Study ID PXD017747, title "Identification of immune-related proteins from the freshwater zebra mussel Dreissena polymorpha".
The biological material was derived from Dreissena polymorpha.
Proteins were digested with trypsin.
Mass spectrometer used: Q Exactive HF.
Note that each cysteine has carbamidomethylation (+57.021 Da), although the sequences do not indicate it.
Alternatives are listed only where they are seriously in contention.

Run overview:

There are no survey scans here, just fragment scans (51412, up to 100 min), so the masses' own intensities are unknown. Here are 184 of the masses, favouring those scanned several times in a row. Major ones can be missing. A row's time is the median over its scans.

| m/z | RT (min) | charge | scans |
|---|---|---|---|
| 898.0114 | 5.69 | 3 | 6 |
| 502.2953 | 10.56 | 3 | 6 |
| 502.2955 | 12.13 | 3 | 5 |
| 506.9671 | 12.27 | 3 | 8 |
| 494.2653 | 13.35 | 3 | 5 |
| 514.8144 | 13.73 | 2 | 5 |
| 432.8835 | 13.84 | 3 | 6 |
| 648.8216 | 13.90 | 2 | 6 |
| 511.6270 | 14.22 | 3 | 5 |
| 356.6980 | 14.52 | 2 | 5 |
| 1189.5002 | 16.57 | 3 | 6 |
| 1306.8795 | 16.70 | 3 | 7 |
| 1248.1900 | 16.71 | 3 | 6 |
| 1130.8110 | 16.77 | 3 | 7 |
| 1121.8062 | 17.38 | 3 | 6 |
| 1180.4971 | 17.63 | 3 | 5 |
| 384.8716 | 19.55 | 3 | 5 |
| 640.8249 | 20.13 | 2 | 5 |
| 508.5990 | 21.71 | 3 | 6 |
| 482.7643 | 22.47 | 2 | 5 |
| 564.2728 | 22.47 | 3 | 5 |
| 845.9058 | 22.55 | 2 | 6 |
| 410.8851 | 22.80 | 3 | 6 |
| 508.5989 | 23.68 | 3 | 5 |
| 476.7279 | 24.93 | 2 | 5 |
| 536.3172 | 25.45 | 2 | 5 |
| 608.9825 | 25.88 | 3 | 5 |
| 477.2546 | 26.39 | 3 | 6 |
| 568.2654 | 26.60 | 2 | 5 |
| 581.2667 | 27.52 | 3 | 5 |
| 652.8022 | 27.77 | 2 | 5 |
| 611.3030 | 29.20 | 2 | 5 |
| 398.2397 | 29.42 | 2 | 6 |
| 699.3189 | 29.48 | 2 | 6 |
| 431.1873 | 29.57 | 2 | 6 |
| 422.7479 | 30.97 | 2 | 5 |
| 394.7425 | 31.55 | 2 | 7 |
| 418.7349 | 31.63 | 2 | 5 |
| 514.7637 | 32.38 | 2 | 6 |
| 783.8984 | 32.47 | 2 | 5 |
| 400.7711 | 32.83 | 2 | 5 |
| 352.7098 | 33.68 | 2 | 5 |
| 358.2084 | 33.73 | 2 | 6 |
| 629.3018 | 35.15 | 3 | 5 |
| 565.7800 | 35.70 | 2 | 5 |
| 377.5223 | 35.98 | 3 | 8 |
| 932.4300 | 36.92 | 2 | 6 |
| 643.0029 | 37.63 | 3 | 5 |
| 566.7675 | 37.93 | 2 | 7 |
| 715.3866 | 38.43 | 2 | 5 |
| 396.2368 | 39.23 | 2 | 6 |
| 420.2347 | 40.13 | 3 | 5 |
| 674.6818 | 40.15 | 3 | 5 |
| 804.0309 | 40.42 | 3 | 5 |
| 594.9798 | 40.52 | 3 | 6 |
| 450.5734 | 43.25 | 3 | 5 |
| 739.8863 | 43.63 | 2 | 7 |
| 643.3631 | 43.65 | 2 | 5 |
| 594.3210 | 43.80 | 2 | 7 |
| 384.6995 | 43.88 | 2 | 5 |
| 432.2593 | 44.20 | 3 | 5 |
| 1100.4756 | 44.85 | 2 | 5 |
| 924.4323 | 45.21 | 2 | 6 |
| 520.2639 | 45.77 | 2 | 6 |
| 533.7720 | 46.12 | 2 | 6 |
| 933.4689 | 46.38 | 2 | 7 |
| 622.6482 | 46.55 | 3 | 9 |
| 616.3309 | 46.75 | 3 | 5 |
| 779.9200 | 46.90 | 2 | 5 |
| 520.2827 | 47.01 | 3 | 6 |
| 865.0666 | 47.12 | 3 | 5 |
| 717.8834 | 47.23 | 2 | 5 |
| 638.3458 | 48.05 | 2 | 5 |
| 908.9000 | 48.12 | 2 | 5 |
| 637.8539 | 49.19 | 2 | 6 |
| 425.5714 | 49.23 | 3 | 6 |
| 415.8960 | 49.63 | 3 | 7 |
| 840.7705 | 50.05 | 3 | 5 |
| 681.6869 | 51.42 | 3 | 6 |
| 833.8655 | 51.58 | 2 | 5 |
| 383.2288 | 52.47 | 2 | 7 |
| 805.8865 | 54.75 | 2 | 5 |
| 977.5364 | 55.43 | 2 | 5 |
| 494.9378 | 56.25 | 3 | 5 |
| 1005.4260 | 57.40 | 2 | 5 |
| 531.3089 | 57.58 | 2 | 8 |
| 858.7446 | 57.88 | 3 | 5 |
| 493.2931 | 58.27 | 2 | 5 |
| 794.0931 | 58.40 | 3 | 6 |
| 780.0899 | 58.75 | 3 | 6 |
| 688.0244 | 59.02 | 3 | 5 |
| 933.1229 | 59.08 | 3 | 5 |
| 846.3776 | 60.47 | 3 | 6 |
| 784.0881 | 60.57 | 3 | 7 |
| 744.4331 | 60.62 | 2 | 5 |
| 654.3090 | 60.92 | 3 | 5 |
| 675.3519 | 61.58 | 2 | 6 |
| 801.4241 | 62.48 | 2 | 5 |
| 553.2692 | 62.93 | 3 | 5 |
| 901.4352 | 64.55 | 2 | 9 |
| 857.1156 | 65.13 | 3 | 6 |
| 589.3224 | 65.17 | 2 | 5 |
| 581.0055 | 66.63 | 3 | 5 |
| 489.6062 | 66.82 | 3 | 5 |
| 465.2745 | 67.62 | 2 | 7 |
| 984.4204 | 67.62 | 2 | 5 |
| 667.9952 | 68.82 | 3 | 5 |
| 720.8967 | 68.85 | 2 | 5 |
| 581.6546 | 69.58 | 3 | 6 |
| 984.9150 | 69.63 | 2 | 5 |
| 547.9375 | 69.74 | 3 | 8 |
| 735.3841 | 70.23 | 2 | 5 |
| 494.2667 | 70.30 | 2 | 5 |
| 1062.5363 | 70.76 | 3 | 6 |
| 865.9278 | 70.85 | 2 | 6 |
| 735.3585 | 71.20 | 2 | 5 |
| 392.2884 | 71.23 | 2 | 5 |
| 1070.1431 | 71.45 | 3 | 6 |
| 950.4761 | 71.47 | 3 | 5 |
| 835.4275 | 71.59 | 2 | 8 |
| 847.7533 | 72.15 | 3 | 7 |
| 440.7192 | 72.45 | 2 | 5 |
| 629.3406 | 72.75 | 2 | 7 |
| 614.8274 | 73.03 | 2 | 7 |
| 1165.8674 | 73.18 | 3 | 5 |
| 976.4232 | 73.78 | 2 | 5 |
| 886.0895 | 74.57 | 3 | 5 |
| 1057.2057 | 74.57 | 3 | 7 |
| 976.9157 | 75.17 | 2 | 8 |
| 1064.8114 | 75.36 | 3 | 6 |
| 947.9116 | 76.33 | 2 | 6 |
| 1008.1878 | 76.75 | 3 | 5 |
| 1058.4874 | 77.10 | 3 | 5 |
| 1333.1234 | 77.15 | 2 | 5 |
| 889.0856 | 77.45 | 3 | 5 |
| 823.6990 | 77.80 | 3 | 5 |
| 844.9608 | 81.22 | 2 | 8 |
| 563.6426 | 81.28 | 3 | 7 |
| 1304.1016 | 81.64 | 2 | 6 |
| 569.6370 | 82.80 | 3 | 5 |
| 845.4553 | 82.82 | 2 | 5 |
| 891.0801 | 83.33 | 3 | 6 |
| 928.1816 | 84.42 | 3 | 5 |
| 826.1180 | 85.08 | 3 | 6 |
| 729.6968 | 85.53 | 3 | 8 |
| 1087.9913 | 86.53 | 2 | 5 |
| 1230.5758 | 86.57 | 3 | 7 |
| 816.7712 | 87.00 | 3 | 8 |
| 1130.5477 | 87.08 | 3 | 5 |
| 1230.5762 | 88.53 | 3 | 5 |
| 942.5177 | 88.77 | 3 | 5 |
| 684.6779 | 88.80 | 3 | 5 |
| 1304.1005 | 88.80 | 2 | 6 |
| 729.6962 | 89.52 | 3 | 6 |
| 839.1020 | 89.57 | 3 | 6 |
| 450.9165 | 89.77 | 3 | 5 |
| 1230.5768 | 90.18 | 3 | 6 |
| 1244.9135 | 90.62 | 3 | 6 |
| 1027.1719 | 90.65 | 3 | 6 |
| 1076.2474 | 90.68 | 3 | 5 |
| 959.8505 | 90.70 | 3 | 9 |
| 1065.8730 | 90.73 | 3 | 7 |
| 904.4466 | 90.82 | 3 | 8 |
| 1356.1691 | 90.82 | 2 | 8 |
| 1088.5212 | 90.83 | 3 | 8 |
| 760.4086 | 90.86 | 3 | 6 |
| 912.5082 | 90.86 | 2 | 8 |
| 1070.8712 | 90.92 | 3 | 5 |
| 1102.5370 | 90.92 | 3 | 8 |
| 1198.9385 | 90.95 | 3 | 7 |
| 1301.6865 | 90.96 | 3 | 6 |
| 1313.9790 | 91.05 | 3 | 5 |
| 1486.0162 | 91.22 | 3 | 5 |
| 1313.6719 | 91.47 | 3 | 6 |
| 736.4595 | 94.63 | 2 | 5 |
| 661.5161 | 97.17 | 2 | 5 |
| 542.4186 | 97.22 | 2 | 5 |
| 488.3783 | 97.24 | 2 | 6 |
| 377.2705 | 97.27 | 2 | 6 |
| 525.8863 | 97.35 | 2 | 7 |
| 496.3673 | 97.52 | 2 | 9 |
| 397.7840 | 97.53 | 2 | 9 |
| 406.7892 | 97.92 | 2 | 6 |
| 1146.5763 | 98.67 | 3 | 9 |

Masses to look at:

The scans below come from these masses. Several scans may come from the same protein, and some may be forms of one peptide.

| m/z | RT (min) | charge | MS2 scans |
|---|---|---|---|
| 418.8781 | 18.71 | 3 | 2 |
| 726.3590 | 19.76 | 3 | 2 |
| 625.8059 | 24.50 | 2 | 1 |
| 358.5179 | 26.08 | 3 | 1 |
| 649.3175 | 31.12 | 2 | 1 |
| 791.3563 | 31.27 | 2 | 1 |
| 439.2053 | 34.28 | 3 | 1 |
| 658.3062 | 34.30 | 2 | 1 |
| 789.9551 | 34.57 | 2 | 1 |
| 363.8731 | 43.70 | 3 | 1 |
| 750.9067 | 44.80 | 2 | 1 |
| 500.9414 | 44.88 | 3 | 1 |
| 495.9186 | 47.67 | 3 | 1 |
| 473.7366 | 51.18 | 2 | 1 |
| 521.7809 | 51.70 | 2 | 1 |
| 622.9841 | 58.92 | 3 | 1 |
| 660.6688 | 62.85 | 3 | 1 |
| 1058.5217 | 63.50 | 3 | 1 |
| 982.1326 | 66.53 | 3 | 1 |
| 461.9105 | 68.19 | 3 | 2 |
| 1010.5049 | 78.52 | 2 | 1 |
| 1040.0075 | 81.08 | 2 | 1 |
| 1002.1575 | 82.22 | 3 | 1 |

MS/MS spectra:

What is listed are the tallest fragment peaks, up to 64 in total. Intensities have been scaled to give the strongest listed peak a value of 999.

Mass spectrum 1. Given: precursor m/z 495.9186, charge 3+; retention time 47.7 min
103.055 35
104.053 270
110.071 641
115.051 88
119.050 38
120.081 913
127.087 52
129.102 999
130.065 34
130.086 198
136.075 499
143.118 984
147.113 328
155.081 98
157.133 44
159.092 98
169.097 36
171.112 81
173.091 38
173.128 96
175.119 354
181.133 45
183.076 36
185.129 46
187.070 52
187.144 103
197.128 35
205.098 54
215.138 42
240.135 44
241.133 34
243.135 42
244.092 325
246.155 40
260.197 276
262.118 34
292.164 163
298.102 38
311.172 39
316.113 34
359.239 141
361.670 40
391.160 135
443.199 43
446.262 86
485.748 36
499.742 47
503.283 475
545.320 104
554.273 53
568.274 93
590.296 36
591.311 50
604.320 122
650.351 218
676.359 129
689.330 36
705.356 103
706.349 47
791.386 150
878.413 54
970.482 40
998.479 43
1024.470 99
Fragment matches:
  104.053 imm M
  115.051 internal GG
  120.081 imm F
  129.102 y1-H2O
  130.086 y1-NH3
  136.075 imm Y
  143.118 a2
  147.113 y1
  171.112 b2
  187.070 internal GE
  205.098 internal FG
  215.138 internal EI-CO
  243.135 internal EI
  244.092 internal EN
  260.197 y2
  262.118 internal FGG
  292.164 internal YK
  391.160 internal FGGE
  446.262 y4
  503.283 y5
  568.274 y10-NH3^2+
  591.311 b5
  650.351 y6
  705.356 b6
  706.349 y12-NH3^2+
  878.413 y8-NH3
  1024.470 y9
Candidates:
1. GIYKENMFGGEIK: 0.99
Source protein: Uncharacterized protein (DPMN_018825, A0A9D4NHA9)

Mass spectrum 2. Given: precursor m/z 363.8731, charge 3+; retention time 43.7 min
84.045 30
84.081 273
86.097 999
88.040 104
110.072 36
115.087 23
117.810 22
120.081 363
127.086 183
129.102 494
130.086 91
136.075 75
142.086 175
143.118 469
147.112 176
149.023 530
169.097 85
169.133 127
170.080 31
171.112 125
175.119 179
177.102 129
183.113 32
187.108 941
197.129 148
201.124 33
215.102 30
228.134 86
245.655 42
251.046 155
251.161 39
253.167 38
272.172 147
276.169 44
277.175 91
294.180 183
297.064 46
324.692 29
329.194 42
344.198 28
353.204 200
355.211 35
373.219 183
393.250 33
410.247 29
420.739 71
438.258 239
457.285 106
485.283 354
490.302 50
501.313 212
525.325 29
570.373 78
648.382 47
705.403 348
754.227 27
Fragment matches:
  84.081 imm K-NH3
  86.097 imm L/I
  88.040 a1
  120.081 imm F
  143.118 internal GL-CO
  171.112 internal GL
  175.119 y1
  187.108 a2
  215.102 b2
  228.134 internal GLG
  251.161 y4^2+
  272.172 y2
  276.169 internal FK
  324.692 y5^2+
  344.198 y6-H2O^2+
  353.204 y6^2+
  355.211 y3-H2O
  373.219 y3
  438.258 y8^2+
  501.313 y4
  648.382 y5
  705.403 y6
Candidates:
1. DVGLGFKTPR: 0.99
Source protein: Small ribosomal subunit protein uS17 (DPMN_011404, A0A9D4S2G2)

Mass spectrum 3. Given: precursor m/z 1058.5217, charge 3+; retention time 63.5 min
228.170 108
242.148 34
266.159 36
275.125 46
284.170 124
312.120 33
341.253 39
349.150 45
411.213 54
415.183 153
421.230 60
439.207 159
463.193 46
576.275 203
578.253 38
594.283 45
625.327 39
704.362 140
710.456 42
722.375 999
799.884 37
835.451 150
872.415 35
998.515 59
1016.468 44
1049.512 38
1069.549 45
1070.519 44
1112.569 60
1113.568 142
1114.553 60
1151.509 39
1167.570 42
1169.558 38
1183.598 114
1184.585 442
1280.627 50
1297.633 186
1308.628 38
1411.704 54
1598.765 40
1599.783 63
Fragment matches:
  228.170 b2
  242.148 internal IQ
  266.159 y2-H2O
  275.125 internal HH
  284.170 y2
  341.253 b3
  349.150 internal ANY
  415.183 internal DPTT
  421.230 y3
  439.207 internal PGFH
  463.193 internal NANY
  625.327 y5
  710.456 b6
  722.375 y6
  799.884 b14^2+
  835.451 y7
  872.415 b15-H2O^2+
  998.515 y8
  1069.549 b9
  1112.569 y9
  1113.568 y9 M+1
  1167.570 b10-NH3
  1183.598 y10
  1184.585 b10
  1280.627 y11-NH3
  1297.633 y11
  1598.765 b14
Candidates:
1. VKIQQLDDEDPTTDYINANYIPGFHHK isolated at M+2: 0.50
2. VKLQQLDDEDPTTDYINANYIPGFHHK isolated at M+2: 0.50
Mass alone cannot separate the I and L versions.
Source protein: Protein-tyrosine-phosphatase (DPMN_054881, A0A9D4CR81)

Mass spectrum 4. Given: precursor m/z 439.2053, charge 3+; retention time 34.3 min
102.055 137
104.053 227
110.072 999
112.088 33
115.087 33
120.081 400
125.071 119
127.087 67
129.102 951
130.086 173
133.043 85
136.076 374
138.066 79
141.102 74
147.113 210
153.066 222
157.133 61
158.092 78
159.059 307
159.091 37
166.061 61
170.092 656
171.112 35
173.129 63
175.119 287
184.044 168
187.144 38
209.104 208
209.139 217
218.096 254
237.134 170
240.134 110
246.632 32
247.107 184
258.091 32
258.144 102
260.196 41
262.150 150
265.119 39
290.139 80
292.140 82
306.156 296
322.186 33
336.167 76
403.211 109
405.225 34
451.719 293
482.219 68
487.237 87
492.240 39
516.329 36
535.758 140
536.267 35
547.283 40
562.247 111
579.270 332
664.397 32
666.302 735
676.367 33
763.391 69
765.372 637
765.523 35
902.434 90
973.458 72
Fragment matches:
  104.053 imm M
  110.072 imm H
  112.088 imm R-NH3
  120.081 imm F
  133.043 imm C(cam)
  158.092 y1-NH3
  175.119 y1
  209.104 internal AH
  209.139 internal HV-CO
  218.096 a2
  237.134 internal HV
  258.091 internal PC
  290.139 y4^2+
  306.156 internal PAH
  322.186 y2
  405.225 internal PAHV
  451.719 y7^2+
  482.219 y3
  487.237 y8^2+
  535.758 y9^2+
  562.247 y4-NH3
  579.270 y4
  666.302 y5
  765.372 y6
  902.434 y7
  973.458 y8
Candidates:
1. NMPAHVSPCFR: 0.99
Source protein: Small ribosomal subunit protein uS17 (DPMN_011404, A0A9D4S2G2)

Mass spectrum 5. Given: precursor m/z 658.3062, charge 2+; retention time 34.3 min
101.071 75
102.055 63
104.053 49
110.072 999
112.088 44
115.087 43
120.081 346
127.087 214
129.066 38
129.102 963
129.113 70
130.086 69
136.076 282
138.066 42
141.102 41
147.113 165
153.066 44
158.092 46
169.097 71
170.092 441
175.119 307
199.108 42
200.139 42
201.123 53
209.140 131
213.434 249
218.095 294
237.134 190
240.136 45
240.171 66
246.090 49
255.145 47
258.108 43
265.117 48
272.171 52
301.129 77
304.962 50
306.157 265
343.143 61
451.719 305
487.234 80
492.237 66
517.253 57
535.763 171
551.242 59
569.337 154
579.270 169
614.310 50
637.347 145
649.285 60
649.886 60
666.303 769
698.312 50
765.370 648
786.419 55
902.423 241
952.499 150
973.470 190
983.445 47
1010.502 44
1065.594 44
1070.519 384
The same neutral mass as scan 4, at another charge and at about the same time. Recurring here: scan 4's y4, y5, y6, y7, y7^2+, y8, y8^2+ and y9^2+.
Fragment matches:
  104.053 imm M
  110.072 imm H
  112.088 imm R-NH3
  120.081 imm F
  129.113 imm R
  141.102 internal PA-CO
  158.092 y1-NH3
  169.097 internal PA
  175.119 y1
  209.140 internal HV-CO
  218.095 a2
  237.134 internal HV
  246.090 b2
  306.157 internal PAH
  343.143 b3
  451.719 y7^2+
  487.234 y8^2+
  535.763 y9^2+
  551.242 b5
  579.270 y4
  666.303 y5
  765.370 y6
  902.423 y7
  973.470 y8
  1070.519 y9
Candidates:
1. NMPAHVSPCFR: 0.99
Source protein: Small ribosomal subunit protein uS17 (DPMN_011404, A0A9D4S2G2)

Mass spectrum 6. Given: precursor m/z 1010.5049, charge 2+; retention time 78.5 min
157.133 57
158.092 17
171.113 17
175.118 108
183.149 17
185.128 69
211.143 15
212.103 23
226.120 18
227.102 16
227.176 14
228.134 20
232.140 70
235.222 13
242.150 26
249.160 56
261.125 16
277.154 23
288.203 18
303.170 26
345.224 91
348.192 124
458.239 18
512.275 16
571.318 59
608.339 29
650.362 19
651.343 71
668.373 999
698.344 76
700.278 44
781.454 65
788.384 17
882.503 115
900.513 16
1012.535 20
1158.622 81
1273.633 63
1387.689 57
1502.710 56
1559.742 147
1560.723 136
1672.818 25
Fragment matches:
  157.133 a2
  158.092 y1-NH3
  171.113 internal LG
  175.118 y1
  183.149 internal LP-CO
  185.128 b2
  211.143 internal LP
  227.102 internal PE
  232.140 y2
  249.160 internal LY-CO
  277.154 internal LY
  345.224 y3
  348.192 b3
  571.318 y5
  650.362 y6-H2O
  651.343 y6-NH3
  668.373 y6
  781.454 y7
  882.503 y8
  1158.622 y10
  1273.633 y11
  1387.689 y12
  1502.710 y13
  1559.742 y14
  1672.818 y15
Candidates:
1. ALYLGDNDFETLPPEIGR: 0.99
Source protein: Disease resistance R13L4/SHOC-2-like LRR domain-containing protein (DPMN_075627, A0A9D4BF28)

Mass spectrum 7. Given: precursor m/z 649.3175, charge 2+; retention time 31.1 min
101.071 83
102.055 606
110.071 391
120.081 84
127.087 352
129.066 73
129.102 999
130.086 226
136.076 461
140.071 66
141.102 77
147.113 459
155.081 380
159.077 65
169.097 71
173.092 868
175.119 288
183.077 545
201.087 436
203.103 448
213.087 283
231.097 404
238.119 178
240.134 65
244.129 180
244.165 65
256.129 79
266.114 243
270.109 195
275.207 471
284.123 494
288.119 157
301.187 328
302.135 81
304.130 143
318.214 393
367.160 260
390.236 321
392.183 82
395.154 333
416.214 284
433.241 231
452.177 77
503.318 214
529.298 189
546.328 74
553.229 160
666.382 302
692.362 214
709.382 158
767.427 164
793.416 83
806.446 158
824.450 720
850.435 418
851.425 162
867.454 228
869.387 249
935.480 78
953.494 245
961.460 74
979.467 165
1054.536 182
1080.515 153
Fragment matches:
  102.055 a1
  129.102 y1-H2O
  130.086 y1-NH3
  136.076 imm Y
  147.113 y1
  159.077 internal GT
  173.092 a2
  183.077 b2-H2O
  201.087 b2
  203.103 internal TE-CO
  213.087 internal TE-H2O
  231.097 internal TE
  270.109 internal TEG-H2O
  284.123 b3-H2O
  288.119 internal TEG
  301.187 y2-NH3
  302.135 b3
  318.214 y2
  392.183 internal YID
  416.214 y3-NH3
  433.241 y3
  529.298 y4-NH3
  546.328 y4
  692.362 y5-NH3
  709.382 y5
  793.416 y6-NH3
  850.435 y7-NH3
  867.454 y7
  979.467 y8-NH3
  1080.515 y9-NH3
Candidates:
1. EATEGTYIDK[Carbamyl]K: 0.45
2. other: 0.55
Source protein: Small ribosomal subunit protein uS17 (DPMN_011404, A0A9D4S2G2), if the peptide is right

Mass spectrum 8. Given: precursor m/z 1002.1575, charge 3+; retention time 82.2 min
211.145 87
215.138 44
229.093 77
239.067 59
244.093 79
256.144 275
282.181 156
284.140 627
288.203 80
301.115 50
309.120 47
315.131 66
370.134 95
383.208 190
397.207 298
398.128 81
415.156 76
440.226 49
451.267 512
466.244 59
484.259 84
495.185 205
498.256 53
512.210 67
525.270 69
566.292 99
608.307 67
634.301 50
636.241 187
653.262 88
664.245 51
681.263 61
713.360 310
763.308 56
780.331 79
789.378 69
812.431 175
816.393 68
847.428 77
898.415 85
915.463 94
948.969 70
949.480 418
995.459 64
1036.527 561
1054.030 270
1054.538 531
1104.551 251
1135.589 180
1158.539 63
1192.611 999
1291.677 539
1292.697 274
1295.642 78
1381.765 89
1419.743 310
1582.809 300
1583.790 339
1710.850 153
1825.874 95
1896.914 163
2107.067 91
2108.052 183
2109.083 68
Fragment matches:
  211.145 internal PI
  229.093 internal NN
  244.093 internal EN
  256.144 internal PW-CO
  282.181 internal PIA
  284.140 internal PW
  288.203 y2
  301.115 b3
  315.131 internal ADQ
  383.208 internal PWV
  397.207 internal PIAD
  398.128 b4-NH3
  415.156 b4
  451.267 y3
  466.244 y7-H2O^2+
  484.259 internal PWVT
  495.185 b5-NH3
  512.210 b5
  525.270 internal PIADQ
  566.292 y4
  681.263 b6-NH3
  713.360 y5
  780.331 b7-NH3
  812.431 y6
  847.428 y14-NH3^2+
  898.415 b8
  948.969 y16^2+
  949.480 y7
  995.459 b9
  1036.527 y8
  1054.030 y18^2+
  1054.538 y18^2+ M+1
  1104.551 y19^2+
  1135.589 y9
  1192.611 y10
  1291.677 y11
  1295.642 y22^2+
  1419.743 y12
  1582.809 y13
  1710.850 y14
  1825.874 y15
  1896.914 y16
  2107.067 y18
Candidates:
1. GENNPWVTPIADQYQVGVSHVFDYIR: 0.99
Source protein: Disease resistance R13L4/SHOC-2-like LRR domain-containing protein (DPMN_075627, A0A9D4BF28)

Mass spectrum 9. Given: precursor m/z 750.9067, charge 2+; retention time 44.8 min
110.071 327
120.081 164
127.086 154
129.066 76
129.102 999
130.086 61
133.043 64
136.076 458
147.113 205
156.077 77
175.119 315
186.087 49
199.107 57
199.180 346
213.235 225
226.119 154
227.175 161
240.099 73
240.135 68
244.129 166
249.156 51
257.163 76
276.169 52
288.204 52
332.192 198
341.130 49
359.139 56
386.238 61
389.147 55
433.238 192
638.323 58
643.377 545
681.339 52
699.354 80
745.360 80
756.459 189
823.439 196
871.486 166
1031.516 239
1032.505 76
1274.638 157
Fragment matches:
  129.102 y1-H2O
  130.086 y1-NH3
  133.043 imm C(cam)
  147.113 y1
  199.180 a2
  227.175 b2
  332.192 y3
  389.147 internal CDL
  433.238 y4
  643.377 y6
  745.360 b6
  756.459 y7
  871.486 y8
  1031.516 y9
  1274.638 y11
Candidates:
1. ILDKCDLPLTGQK: 0.99
Source protein: Uncharacterized protein (DPMN_089938, A0A9D4KX91)

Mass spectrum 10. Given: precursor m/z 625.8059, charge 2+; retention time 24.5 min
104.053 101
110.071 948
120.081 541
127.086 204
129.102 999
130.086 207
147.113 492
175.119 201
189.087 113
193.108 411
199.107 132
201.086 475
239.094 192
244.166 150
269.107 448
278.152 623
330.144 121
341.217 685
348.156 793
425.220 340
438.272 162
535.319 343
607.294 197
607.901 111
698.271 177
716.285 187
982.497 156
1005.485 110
Fragment matches:
  104.053 imm M
  110.071 imm H
  129.102 y1-H2O
  130.086 y1-NH3
  147.113 y1
  199.107 internal TP
  244.166 y2
  269.107 b2
  341.217 y3
  438.272 y4
  535.319 y5
  698.271 b6-H2O
  716.285 b6
  982.497 y9
Candidates:
1. HMTMNTPPPPK: 0.99
Source protein: Disease resistance R13L4/SHOC-2-like LRR domain-containing protein (DPMN_075627, A0A9D4BF28)

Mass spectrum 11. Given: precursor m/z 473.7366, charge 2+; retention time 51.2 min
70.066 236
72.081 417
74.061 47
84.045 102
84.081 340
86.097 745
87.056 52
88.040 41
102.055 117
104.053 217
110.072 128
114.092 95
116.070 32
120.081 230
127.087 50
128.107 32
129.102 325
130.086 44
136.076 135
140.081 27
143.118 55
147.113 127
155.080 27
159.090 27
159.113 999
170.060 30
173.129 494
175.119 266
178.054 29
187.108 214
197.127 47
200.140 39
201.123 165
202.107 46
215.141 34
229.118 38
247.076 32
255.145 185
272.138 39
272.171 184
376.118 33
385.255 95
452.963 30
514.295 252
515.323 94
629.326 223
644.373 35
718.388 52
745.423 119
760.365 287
Fragment matches:
  70.066 imm P
  72.081 imm V
  84.045 imm E-H2O
  86.097 imm L/I
  88.040 imm D
  102.055 imm E
  104.053 imm M
  159.113 a2
  175.119 y1
  187.108 b2
  247.076 internal MD
  255.145 y2-NH3
  272.171 y2
  376.118 internal MDE
  385.255 y3
  514.295 y4
  629.326 y5
  760.365 y6
Candidates:
1. SVMDELPR: 0.99
Source protein: Uncharacterized protein (DPMN_018825, A0A9D4NHA9)

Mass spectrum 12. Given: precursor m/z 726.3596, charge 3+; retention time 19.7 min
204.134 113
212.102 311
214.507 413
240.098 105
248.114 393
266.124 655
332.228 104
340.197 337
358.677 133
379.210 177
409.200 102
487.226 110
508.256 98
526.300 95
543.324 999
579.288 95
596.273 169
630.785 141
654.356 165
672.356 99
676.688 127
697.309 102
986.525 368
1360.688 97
Fragment matches:
  204.134 y2
  212.102 internal PN
  248.114 b3-H2O
  266.124 b3
  332.228 y3
  340.197 internal PNK
  358.677 b7^2+
  379.210 b4
  409.200 b8^2+
  487.226 b10-H2O^2+
  508.256 b5
  526.300 y5-NH3
  543.324 y5
  579.288 b6
  596.273 b12^2+
  630.785 b13-H2O^2+
  654.356 y6-H2O
  986.525 y9
Candidates:
1. GAHIEAHTSSEASNLEPNKGK: 0.99
Source protein: Protein-tyrosine-phosphatase (DPMN_054881, A0A9D4CR81)

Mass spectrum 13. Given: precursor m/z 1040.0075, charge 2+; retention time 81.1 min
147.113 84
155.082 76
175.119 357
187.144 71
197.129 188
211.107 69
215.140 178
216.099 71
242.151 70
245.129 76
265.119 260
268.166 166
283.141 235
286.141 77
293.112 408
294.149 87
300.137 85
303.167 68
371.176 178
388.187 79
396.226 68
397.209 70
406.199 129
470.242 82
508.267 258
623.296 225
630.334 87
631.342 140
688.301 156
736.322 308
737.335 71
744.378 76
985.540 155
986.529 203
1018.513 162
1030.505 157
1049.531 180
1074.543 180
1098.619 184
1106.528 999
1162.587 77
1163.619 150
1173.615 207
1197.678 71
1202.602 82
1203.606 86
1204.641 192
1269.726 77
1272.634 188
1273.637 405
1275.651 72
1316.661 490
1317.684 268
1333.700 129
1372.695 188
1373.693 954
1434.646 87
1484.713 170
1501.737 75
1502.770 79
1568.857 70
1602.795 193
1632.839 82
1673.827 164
Fragment matches:
  155.082 internal GP
  175.119 y1
  187.144 internal TI-CO
  197.129 internal TI-H2O
  215.140 internal TI
  265.119 a2
  268.166 internal GPL
  283.141 internal QGP
  293.112 b2
  388.187 b3-H2O
  396.226 internal QGPL
  406.199 b3
  508.267 y3
  623.296 y4
  1106.528 y9
  1202.602 y10-NH3
  1203.606 y10-NH3 M+1
  1316.661 y11
  1373.693 y12
  1484.713 y13-NH3
  1501.737 y13
  1602.795 y14
  1673.827 y15
Candidates:
1. EYIATQGPLPGTIDDFWR: 0.90
Source protein: Protein-tyrosine-phosphatase (DPMN_054881, A0A9D4CR81)

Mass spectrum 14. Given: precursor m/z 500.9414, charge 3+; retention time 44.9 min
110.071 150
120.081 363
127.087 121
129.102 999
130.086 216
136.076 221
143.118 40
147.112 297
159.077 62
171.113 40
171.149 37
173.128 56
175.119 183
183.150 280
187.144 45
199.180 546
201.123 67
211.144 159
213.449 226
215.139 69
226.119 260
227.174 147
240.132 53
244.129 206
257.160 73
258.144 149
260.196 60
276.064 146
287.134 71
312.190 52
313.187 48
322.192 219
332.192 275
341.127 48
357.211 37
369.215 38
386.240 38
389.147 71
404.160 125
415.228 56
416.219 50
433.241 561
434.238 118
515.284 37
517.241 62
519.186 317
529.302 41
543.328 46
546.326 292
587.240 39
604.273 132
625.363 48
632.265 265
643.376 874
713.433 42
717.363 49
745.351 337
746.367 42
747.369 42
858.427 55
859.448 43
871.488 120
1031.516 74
Same neutral mass as scan 9, in a different charge state and at about the same time. Recurring here: scan 9's b2, b6, y1, y3, y4, y6, y8 and y9.
Fragment matches:
  129.102 y1-H2O
  130.086 y1-NH3
  147.112 y1
  159.077 internal TG
  183.150 internal LP-CO
  187.144 internal LT-CO
  199.180 a2
  211.144 internal LP
  215.139 internal LT
  227.174 b2
  244.129 internal DK
  257.160 y2-H2O
  258.144 y2-NH3
  276.064 internal CD
  287.134 internal TGQ
  312.190 internal PLT
  313.187 y6-H2O^2+
  322.192 y6^2+
  332.192 y3
  357.211 internal LDK
  369.215 internal PLTG
  389.147 internal CDL
  404.160 internal DKC
  415.228 y4-H2O
  416.219 y4-NH3
  433.241 y4
  517.241 internal LDKC
  519.186 internal DKCD
  529.302 y5-NH3
  546.326 y5
  625.363 y6-H2O
  643.376 y6
  717.363 a6
  745.351 b6
  858.427 b7
  871.488 y8
  1031.516 y9
Candidates:
1. ILDKCDLPLTGQK: 0.99
Source protein: Uncharacterized protein (DPMN_089938, A0A9D4KX91)

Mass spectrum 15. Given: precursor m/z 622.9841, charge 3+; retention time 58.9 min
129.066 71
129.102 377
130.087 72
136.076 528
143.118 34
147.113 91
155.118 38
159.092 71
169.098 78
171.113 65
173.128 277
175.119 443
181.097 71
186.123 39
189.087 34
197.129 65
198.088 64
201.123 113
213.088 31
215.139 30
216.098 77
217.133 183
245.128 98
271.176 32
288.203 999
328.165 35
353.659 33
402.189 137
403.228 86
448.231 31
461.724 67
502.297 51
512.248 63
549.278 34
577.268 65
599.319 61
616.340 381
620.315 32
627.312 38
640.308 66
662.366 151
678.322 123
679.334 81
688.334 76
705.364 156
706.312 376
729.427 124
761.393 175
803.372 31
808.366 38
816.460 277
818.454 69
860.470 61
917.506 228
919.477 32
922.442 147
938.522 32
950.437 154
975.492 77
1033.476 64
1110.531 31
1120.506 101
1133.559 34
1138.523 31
Fragment matches:
  136.076 imm Y
  173.128 internal SL-CO
  175.119 y1
  189.087 internal TS
  201.123 internal SL
  217.133 internal PF-CO
  245.128 internal PF
  271.176 y2-NH3
  288.203 y2
  353.659 b5^2+
  402.189 b6^2+
  403.228 y3
  448.231 b3
  502.297 y4
  512.248 internal REEP
  549.278 a4
  577.268 b4
  599.319 y5-NH3
  616.340 y5
  678.322 a5
  706.312 b5
  729.427 y6
  803.372 b6
  816.460 y7
  917.506 y8
  922.442 a7
  950.437 b7
  1033.476 b8-H2O
  1120.506 b9-H2O
  1138.523 b9
Candidates:
1. YQREEPFTSLNVDIR: 0.99
Source protein: ubiquitinyl hydrolase 1 (DPMN_141153, A0A9D4GCV2)

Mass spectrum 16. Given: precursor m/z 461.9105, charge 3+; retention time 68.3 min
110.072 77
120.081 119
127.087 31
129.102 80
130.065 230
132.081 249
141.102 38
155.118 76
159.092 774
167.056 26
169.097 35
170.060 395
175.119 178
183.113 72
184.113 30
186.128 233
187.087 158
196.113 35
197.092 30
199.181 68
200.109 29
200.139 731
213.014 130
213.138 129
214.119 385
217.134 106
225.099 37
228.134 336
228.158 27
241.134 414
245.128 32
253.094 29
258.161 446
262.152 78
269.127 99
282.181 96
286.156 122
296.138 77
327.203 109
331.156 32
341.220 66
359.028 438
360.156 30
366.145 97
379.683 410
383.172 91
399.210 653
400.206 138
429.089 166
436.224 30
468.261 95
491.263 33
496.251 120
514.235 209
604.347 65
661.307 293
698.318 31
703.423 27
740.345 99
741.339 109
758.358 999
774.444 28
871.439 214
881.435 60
Fragment matches:
  110.072 imm H
  120.081 imm F
  159.092 imm W
  175.119 y1
  200.109 y3^2+
  200.139 internal NI-CO
  214.119 internal VN
  225.099 internal HS
  228.134 internal NI
  245.128 y2-NH3
  253.094 internal DH
  258.161 a2
  262.152 y2
  286.156 b2
  327.203 internal VNI
  331.156 y5^2+
  341.220 internal NIL
  360.156 internal PFD
  379.683 y6^2+
  383.172 b3-NH3
  399.210 y3
  436.224 y7^2+
  496.251 b4-NH3
  514.235 y4
  661.307 y5
  740.345 y6-H2O
  741.339 y6-NH3
  758.358 y6
  871.439 y7
Candidates:
1. WVNILPFDHSR: 0.99
Source protein: Protein-tyrosine-phosphatase (DPMN_054881, A0A9D4CR81)

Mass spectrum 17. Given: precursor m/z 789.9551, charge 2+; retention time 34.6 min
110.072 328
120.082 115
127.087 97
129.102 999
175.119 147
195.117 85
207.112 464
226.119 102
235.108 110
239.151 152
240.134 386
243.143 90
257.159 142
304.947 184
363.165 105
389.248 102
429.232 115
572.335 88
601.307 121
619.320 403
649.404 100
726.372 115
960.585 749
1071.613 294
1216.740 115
Fragment matches:
  120.082 imm F
  129.102 y1-H2O
  207.112 a2
  226.119 internal QP
  235.108 b2
  257.159 internal QK
  363.165 b3
  389.248 y3
  601.307 b5-H2O
  619.320 b5
  649.404 y5
  960.585 y8
  1071.613 y9-NH3
  1216.740 y10
Candidates:
1. SFQKQPTIFLNKK: 0.90
Source protein: Small ribosomal subunit protein uS17 (DPMN_011404, A0A9D4S2G2)

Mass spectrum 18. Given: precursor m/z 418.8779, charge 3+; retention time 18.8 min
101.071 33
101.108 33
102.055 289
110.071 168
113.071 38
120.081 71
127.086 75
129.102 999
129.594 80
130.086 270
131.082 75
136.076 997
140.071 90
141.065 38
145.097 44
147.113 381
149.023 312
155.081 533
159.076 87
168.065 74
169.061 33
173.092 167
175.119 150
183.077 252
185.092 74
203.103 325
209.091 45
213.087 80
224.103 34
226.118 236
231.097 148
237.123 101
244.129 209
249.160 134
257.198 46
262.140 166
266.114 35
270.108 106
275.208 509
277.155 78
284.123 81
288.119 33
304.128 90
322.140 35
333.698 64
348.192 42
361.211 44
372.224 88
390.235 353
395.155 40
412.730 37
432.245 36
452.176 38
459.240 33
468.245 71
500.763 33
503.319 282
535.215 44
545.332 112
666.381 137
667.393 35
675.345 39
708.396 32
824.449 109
Fragment matches:
  101.108 imm K
  102.055 a1
  129.102 y1-H2O
  129.594 y2-NH3^2+
  130.086 y1-NH3
  131.082 internal GT-CO
  136.076 imm Y
  141.065 internal GT-H2O
  147.113 y1
  159.076 internal GT
  173.092 a2
  183.077 b2-H2O
  203.103 internal TE-CO
  213.087 internal TE-H2O
  231.097 internal TE
  244.129 internal DK
  249.160 internal YI-CO
  257.198 y2-H2O
  270.108 internal TEG-H2O
  275.208 y2
  277.155 internal YI
  284.123 b3-H2O
  288.119 internal TEG
  304.128 internal GTY-H2O
  322.140 internal GTY
  333.698 y5^2+
  372.224 y3-H2O
  390.235 y3
  412.730 y7^2+
  468.245 y8-H2O^2+
  503.319 y4
  666.381 y5
  824.449 y7
Candidates:
1. EATEGTYIDKK: 0.99
Source protein: Small ribosomal subunit protein uS17 (DPMN_011404, A0A9D4S2G2)

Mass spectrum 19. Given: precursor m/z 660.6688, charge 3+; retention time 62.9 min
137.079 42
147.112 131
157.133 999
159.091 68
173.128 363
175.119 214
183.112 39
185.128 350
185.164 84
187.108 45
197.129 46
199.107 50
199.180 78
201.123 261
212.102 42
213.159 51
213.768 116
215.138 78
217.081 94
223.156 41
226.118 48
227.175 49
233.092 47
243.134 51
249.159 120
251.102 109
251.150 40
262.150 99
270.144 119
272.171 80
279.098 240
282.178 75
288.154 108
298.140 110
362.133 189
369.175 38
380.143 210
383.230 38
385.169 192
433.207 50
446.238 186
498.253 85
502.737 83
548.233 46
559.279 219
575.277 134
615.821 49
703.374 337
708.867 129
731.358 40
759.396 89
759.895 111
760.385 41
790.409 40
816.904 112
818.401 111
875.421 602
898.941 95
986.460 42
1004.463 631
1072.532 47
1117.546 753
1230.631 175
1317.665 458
Fragment matches:
  157.133 a2
  173.128 internal TV-CO
  175.119 y1
  183.112 internal TV-H2O
  185.128 b2
  187.108 internal VS
  199.180 internal IL-CO
  201.123 internal TV
  215.138 internal LE-CO
  217.081 internal DT
  227.175 internal IL
  243.134 internal LE
  251.102 internal YD-CO
  270.144 internal TVS-H2O
  272.171 y2
  279.098 internal YD
  288.154 internal TVS
  362.133 internal YDT-H2O
  380.143 internal YDT
  446.238 y4
  502.737 y9^2+
  559.279 y10^2+
  575.277 y5
  615.821 y11^2+
  703.374 y6
  708.867 y13^2+
  759.396 y14^2+
  759.895 y14^2+ M+1
  816.904 y15^2+
  818.401 y7
  875.421 y8
  986.460 y9-H2O
  1004.463 y9
  1117.546 y10
  1230.631 y11
  1317.665 y12
Candidates:
1. ALYDTVSILEGDKESSPR: 0.99
Source protein: ubiquitinyl hydrolase 1 (DPMN_141153, A0A9D4GCV2)

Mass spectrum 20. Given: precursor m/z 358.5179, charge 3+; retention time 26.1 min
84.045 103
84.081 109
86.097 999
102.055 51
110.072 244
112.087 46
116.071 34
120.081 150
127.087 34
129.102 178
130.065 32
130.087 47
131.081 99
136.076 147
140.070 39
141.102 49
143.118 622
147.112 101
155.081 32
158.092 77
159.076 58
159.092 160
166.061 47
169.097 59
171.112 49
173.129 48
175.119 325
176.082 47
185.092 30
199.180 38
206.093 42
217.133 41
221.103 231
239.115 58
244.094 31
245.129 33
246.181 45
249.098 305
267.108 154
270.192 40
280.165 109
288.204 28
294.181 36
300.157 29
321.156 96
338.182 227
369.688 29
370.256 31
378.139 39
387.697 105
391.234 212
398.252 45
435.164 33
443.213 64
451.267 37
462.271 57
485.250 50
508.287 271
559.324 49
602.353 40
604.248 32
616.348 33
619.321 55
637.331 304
Fragment matches:
  84.045 imm E-H2O
  86.097 imm L/I
  102.055 imm E
  110.072 imm H
  112.087 imm R-NH3
  136.076 imm Y
  143.118 a2
  158.092 y1-NH3
  171.112 b2
  175.119 y1
  239.115 internal EH-CO
  249.098 internal EH-H2O
  267.108 internal EH
  300.157 b3
  321.156 y2-NH3
  338.182 y2
  387.697 y6^2+
  443.213 y7-H2O^2+
  451.267 y3
  508.287 y4
  619.321 y5-H2O
  637.331 y5
Candidates:
1. GLEHEGIYR: 0.99
Source protein: Uncharacterized protein (DPMN_018825, A0A9D4NHA9)

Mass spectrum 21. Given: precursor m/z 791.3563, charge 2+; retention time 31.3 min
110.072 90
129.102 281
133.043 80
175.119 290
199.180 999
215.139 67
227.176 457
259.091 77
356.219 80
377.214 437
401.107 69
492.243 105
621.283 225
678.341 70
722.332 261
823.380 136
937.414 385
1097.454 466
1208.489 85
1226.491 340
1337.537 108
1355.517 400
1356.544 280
Fragment matches:
  133.043 imm C(cam)
  175.119 y1
  199.180 a2
  227.176 b2
  259.091 internal EE
  356.219 b3
  377.214 y3
  492.243 y4
  621.283 y5
  722.332 y6
  823.380 y7
  937.414 y8
  1097.454 y9
  1208.489 y10-H2O
  1226.491 y10
  1337.537 y11-H2O
Candidates:
1. LLEECNTTEDTTR: 0.99
Source protein: ubiquitinyl hydrolase 1 (DPMN_141153, A0A9D4GCV2)

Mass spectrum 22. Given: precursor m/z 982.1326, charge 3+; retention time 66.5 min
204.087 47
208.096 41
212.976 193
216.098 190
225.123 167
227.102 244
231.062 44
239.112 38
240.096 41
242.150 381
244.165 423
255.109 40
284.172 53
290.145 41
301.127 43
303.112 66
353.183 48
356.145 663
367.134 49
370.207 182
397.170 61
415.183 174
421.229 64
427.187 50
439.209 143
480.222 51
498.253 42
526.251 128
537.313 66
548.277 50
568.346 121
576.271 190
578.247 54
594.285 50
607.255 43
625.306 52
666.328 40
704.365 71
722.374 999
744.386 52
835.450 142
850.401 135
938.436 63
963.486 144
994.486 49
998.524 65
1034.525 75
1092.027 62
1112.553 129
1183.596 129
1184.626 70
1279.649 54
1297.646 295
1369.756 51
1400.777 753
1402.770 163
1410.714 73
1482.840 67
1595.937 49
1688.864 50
Fragment matches:
  225.123 b2-NH3
  242.150 b2
  284.172 y2
  353.183 b3-NH3
  370.207 b3
  415.183 internal DPTT
  421.229 y3
  439.209 internal PGFH
  548.277 y9-NH3^2+
  576.271 internal PGFHH
  578.247 internal PTTDY
  722.374 y6
  835.450 y7
  994.486 y17^2+
  998.524 y8
  1112.553 y9
  1183.596 y10
  1297.646 y11
  1410.714 y12
Candidates:
1. IQQLDDEDPTTDYINANYIPGFHHK: 0.50
2. LQQLDDEDPTTDYINANYIPGFHHK: 0.50
Mass alone cannot separate the I and L versions.
Source protein: Protein-tyrosine-phosphatase (DPMN_054881, A0A9D4CR81)

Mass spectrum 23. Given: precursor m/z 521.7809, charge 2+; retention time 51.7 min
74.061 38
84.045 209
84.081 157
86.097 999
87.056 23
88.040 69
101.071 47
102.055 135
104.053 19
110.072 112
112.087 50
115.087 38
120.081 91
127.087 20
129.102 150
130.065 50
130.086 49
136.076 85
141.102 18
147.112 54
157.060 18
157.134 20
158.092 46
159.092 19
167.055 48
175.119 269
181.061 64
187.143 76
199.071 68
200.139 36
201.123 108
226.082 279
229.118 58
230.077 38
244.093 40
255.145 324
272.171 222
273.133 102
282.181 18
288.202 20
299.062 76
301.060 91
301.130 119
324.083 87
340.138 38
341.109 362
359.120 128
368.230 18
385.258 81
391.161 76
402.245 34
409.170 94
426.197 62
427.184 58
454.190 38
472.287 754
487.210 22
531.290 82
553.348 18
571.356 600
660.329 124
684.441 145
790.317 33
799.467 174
Fragment matches:
  84.045 imm E-H2O
  86.097 imm L/I
  87.056 imm N
  88.040 imm D
  102.055 a1
  112.087 imm R-NH3
  158.092 y1-NH3
  175.119 y1
  201.123 internal SL
  226.082 b2-H2O
  229.118 internal DL
  230.077 internal ND
  244.093 b2
  255.145 y2-NH3
  272.171 y2
  341.109 b3-H2O
  359.120 b3
  368.230 y3-NH3
  385.258 y3
  454.190 b4-H2O
  472.287 y4
  553.348 y5-H2O
  571.356 y5
  684.441 y6
  799.467 y7
Candidates:
1. ENDLVSLPR: 0.99
Source protein: Disease resistance R13L4/SHOC-2-like LRR domain-containing protein (DPMN_075627, A0A9D4BF28)
Likely also present: HYWTSDIEENIR, 3+, precursor 521.58. Ions: y2 288.202, b2 301.130, y3 402.245, b3 487.210, y4 531.290, y5 660.329, b6 790.317

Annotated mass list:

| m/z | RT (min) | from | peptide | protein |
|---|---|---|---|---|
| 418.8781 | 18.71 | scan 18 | EATEGTYIDKK | Small ribosomal subunit protein uS17 (A0A9D4S2G2) |
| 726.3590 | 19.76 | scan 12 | GAHIEAHTSSEASNLEPNKGK | Protein-tyrosine-phosphatase (A0A9D4CR81) |
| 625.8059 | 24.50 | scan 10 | HMTMNTPPPPK | Disease resistance R13L4/SHOC-2-like LRR domain-containing protein (A0A9D4BF28) |
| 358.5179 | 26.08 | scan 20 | GLEHEGIYR | Uncharacterized protein (A0A9D4NHA9) |
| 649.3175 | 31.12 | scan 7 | EATEGTYIDK[Carbamyl]K (only a guess) | Small ribosomal subunit protein uS17 (A0A9D4S2G2), if the peptide is right |
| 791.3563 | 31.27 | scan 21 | LLEECNTTEDTTR | ubiquitinyl hydrolase 1 (A0A9D4GCV2) |
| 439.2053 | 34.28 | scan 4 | NMPAHVSPCFR | Small ribosomal subunit protein uS17 (A0A9D4S2G2) |
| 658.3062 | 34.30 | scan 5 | NMPAHVSPCFR | Small ribosomal subunit protein uS17 (A0A9D4S2G2) |
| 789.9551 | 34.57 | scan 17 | SFQKQPTIFLNKK | Small ribosomal subunit protein uS17 (A0A9D4S2G2) |
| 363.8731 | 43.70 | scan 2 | DVGLGFKTPR | Small ribosomal subunit protein uS17 (A0A9D4S2G2) |
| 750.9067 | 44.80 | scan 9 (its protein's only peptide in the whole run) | ILDKCDLPLTGQK | Uncharacterized protein (A0A9D4KX91) (rests on one peptide) |
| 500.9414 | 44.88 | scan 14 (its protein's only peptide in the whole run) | ILDKCDLPLTGQK | Uncharacterized protein (A0A9D4KX91) (rests on one peptide) |
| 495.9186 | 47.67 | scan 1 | GIYKENMFGGEIK | Uncharacterized protein (A0A9D4NHA9) |
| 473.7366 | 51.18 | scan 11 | SVMDELPR | Uncharacterized protein (A0A9D4NHA9) |
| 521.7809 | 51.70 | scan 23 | ENDLVSLPR | Disease resistance R13L4/SHOC-2-like LRR domain-containing protein (A0A9D4BF28) |
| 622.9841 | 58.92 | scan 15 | YQREEPFTSLNVDIR | ubiquitinyl hydrolase 1 (A0A9D4GCV2) |
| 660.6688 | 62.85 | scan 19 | ALYDTVSILEGDKESSPR | ubiquitinyl hydrolase 1 (A0A9D4GCV2) |
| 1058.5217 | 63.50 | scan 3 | VKIQQLDDEDPTTDYINANYIPGFHHK isolated at M+2 (I or L uncertain) | Protein-tyrosine-phosphatase (A0A9D4CR81) |
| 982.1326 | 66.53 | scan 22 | IQQLDDEDPTTDYINANYIPGFHHK (I or L uncertain) | Protein-tyrosine-phosphatase (A0A9D4CR81) |
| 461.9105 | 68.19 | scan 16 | WVNILPFDHSR | Protein-tyrosine-phosphatase (A0A9D4CR81) |
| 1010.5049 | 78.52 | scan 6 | ALYLGDNDFETLPPEIGR | Disease resistance R13L4/SHOC-2-like LRR domain-containing protein (A0A9D4BF28) |
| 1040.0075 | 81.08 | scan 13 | EYIATQGPLPGTIDDFWR | Protein-tyrosine-phosphatase (A0A9D4CR81) |
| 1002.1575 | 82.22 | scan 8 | GENNPWVTPIADQYQVGVSHVFDYIR | Disease resistance R13L4/SHOC-2-like LRR domain-containing protein (A0A9D4BF28) |

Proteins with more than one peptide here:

- Scans 1, 11 and 20: 3 peptides of Uncharacterized protein (DPMN_018825, A0A9D4NHA9). These scans cover residues 151-163, 188-196 and 271-278 of its 351 residues.
- Scans 2, 4, 5, 17 and 18: 4 peptides of Small ribosomal subunit protein uS17 (DPMN_011404, A0A9D4S2G2). These scans cover residues 22-34, 50-70 and 119-129 of its 169 residues. Scan 7 may belong here too.
- Scans 3, 12, 13, 16 and 22: 5 peptides of Protein-tyrosine-phosphatase (DPMN_054881, A0A9D4CR81). These scans cover residues 949-969, 972-1009 and 1011-1028 of its 1093 residues.
- Scans 6, 8, 10 and 23: 4 peptides of Disease resistance R13L4/SHOC-2-like LRR domain-containing protein (DPMN_075627, A0A9D4BF28). These scans cover residues 137-154, 165-173, 212-237 and 248-258 of its 270 residues.
- Scans 15, 19 and 21: 3 peptides of ubiquitinyl hydrolase 1 (DPMN_141153, A0A9D4GCV2). These scans cover residues 848-865, 1733-1747 and 2273-2285 of its 2545 residues.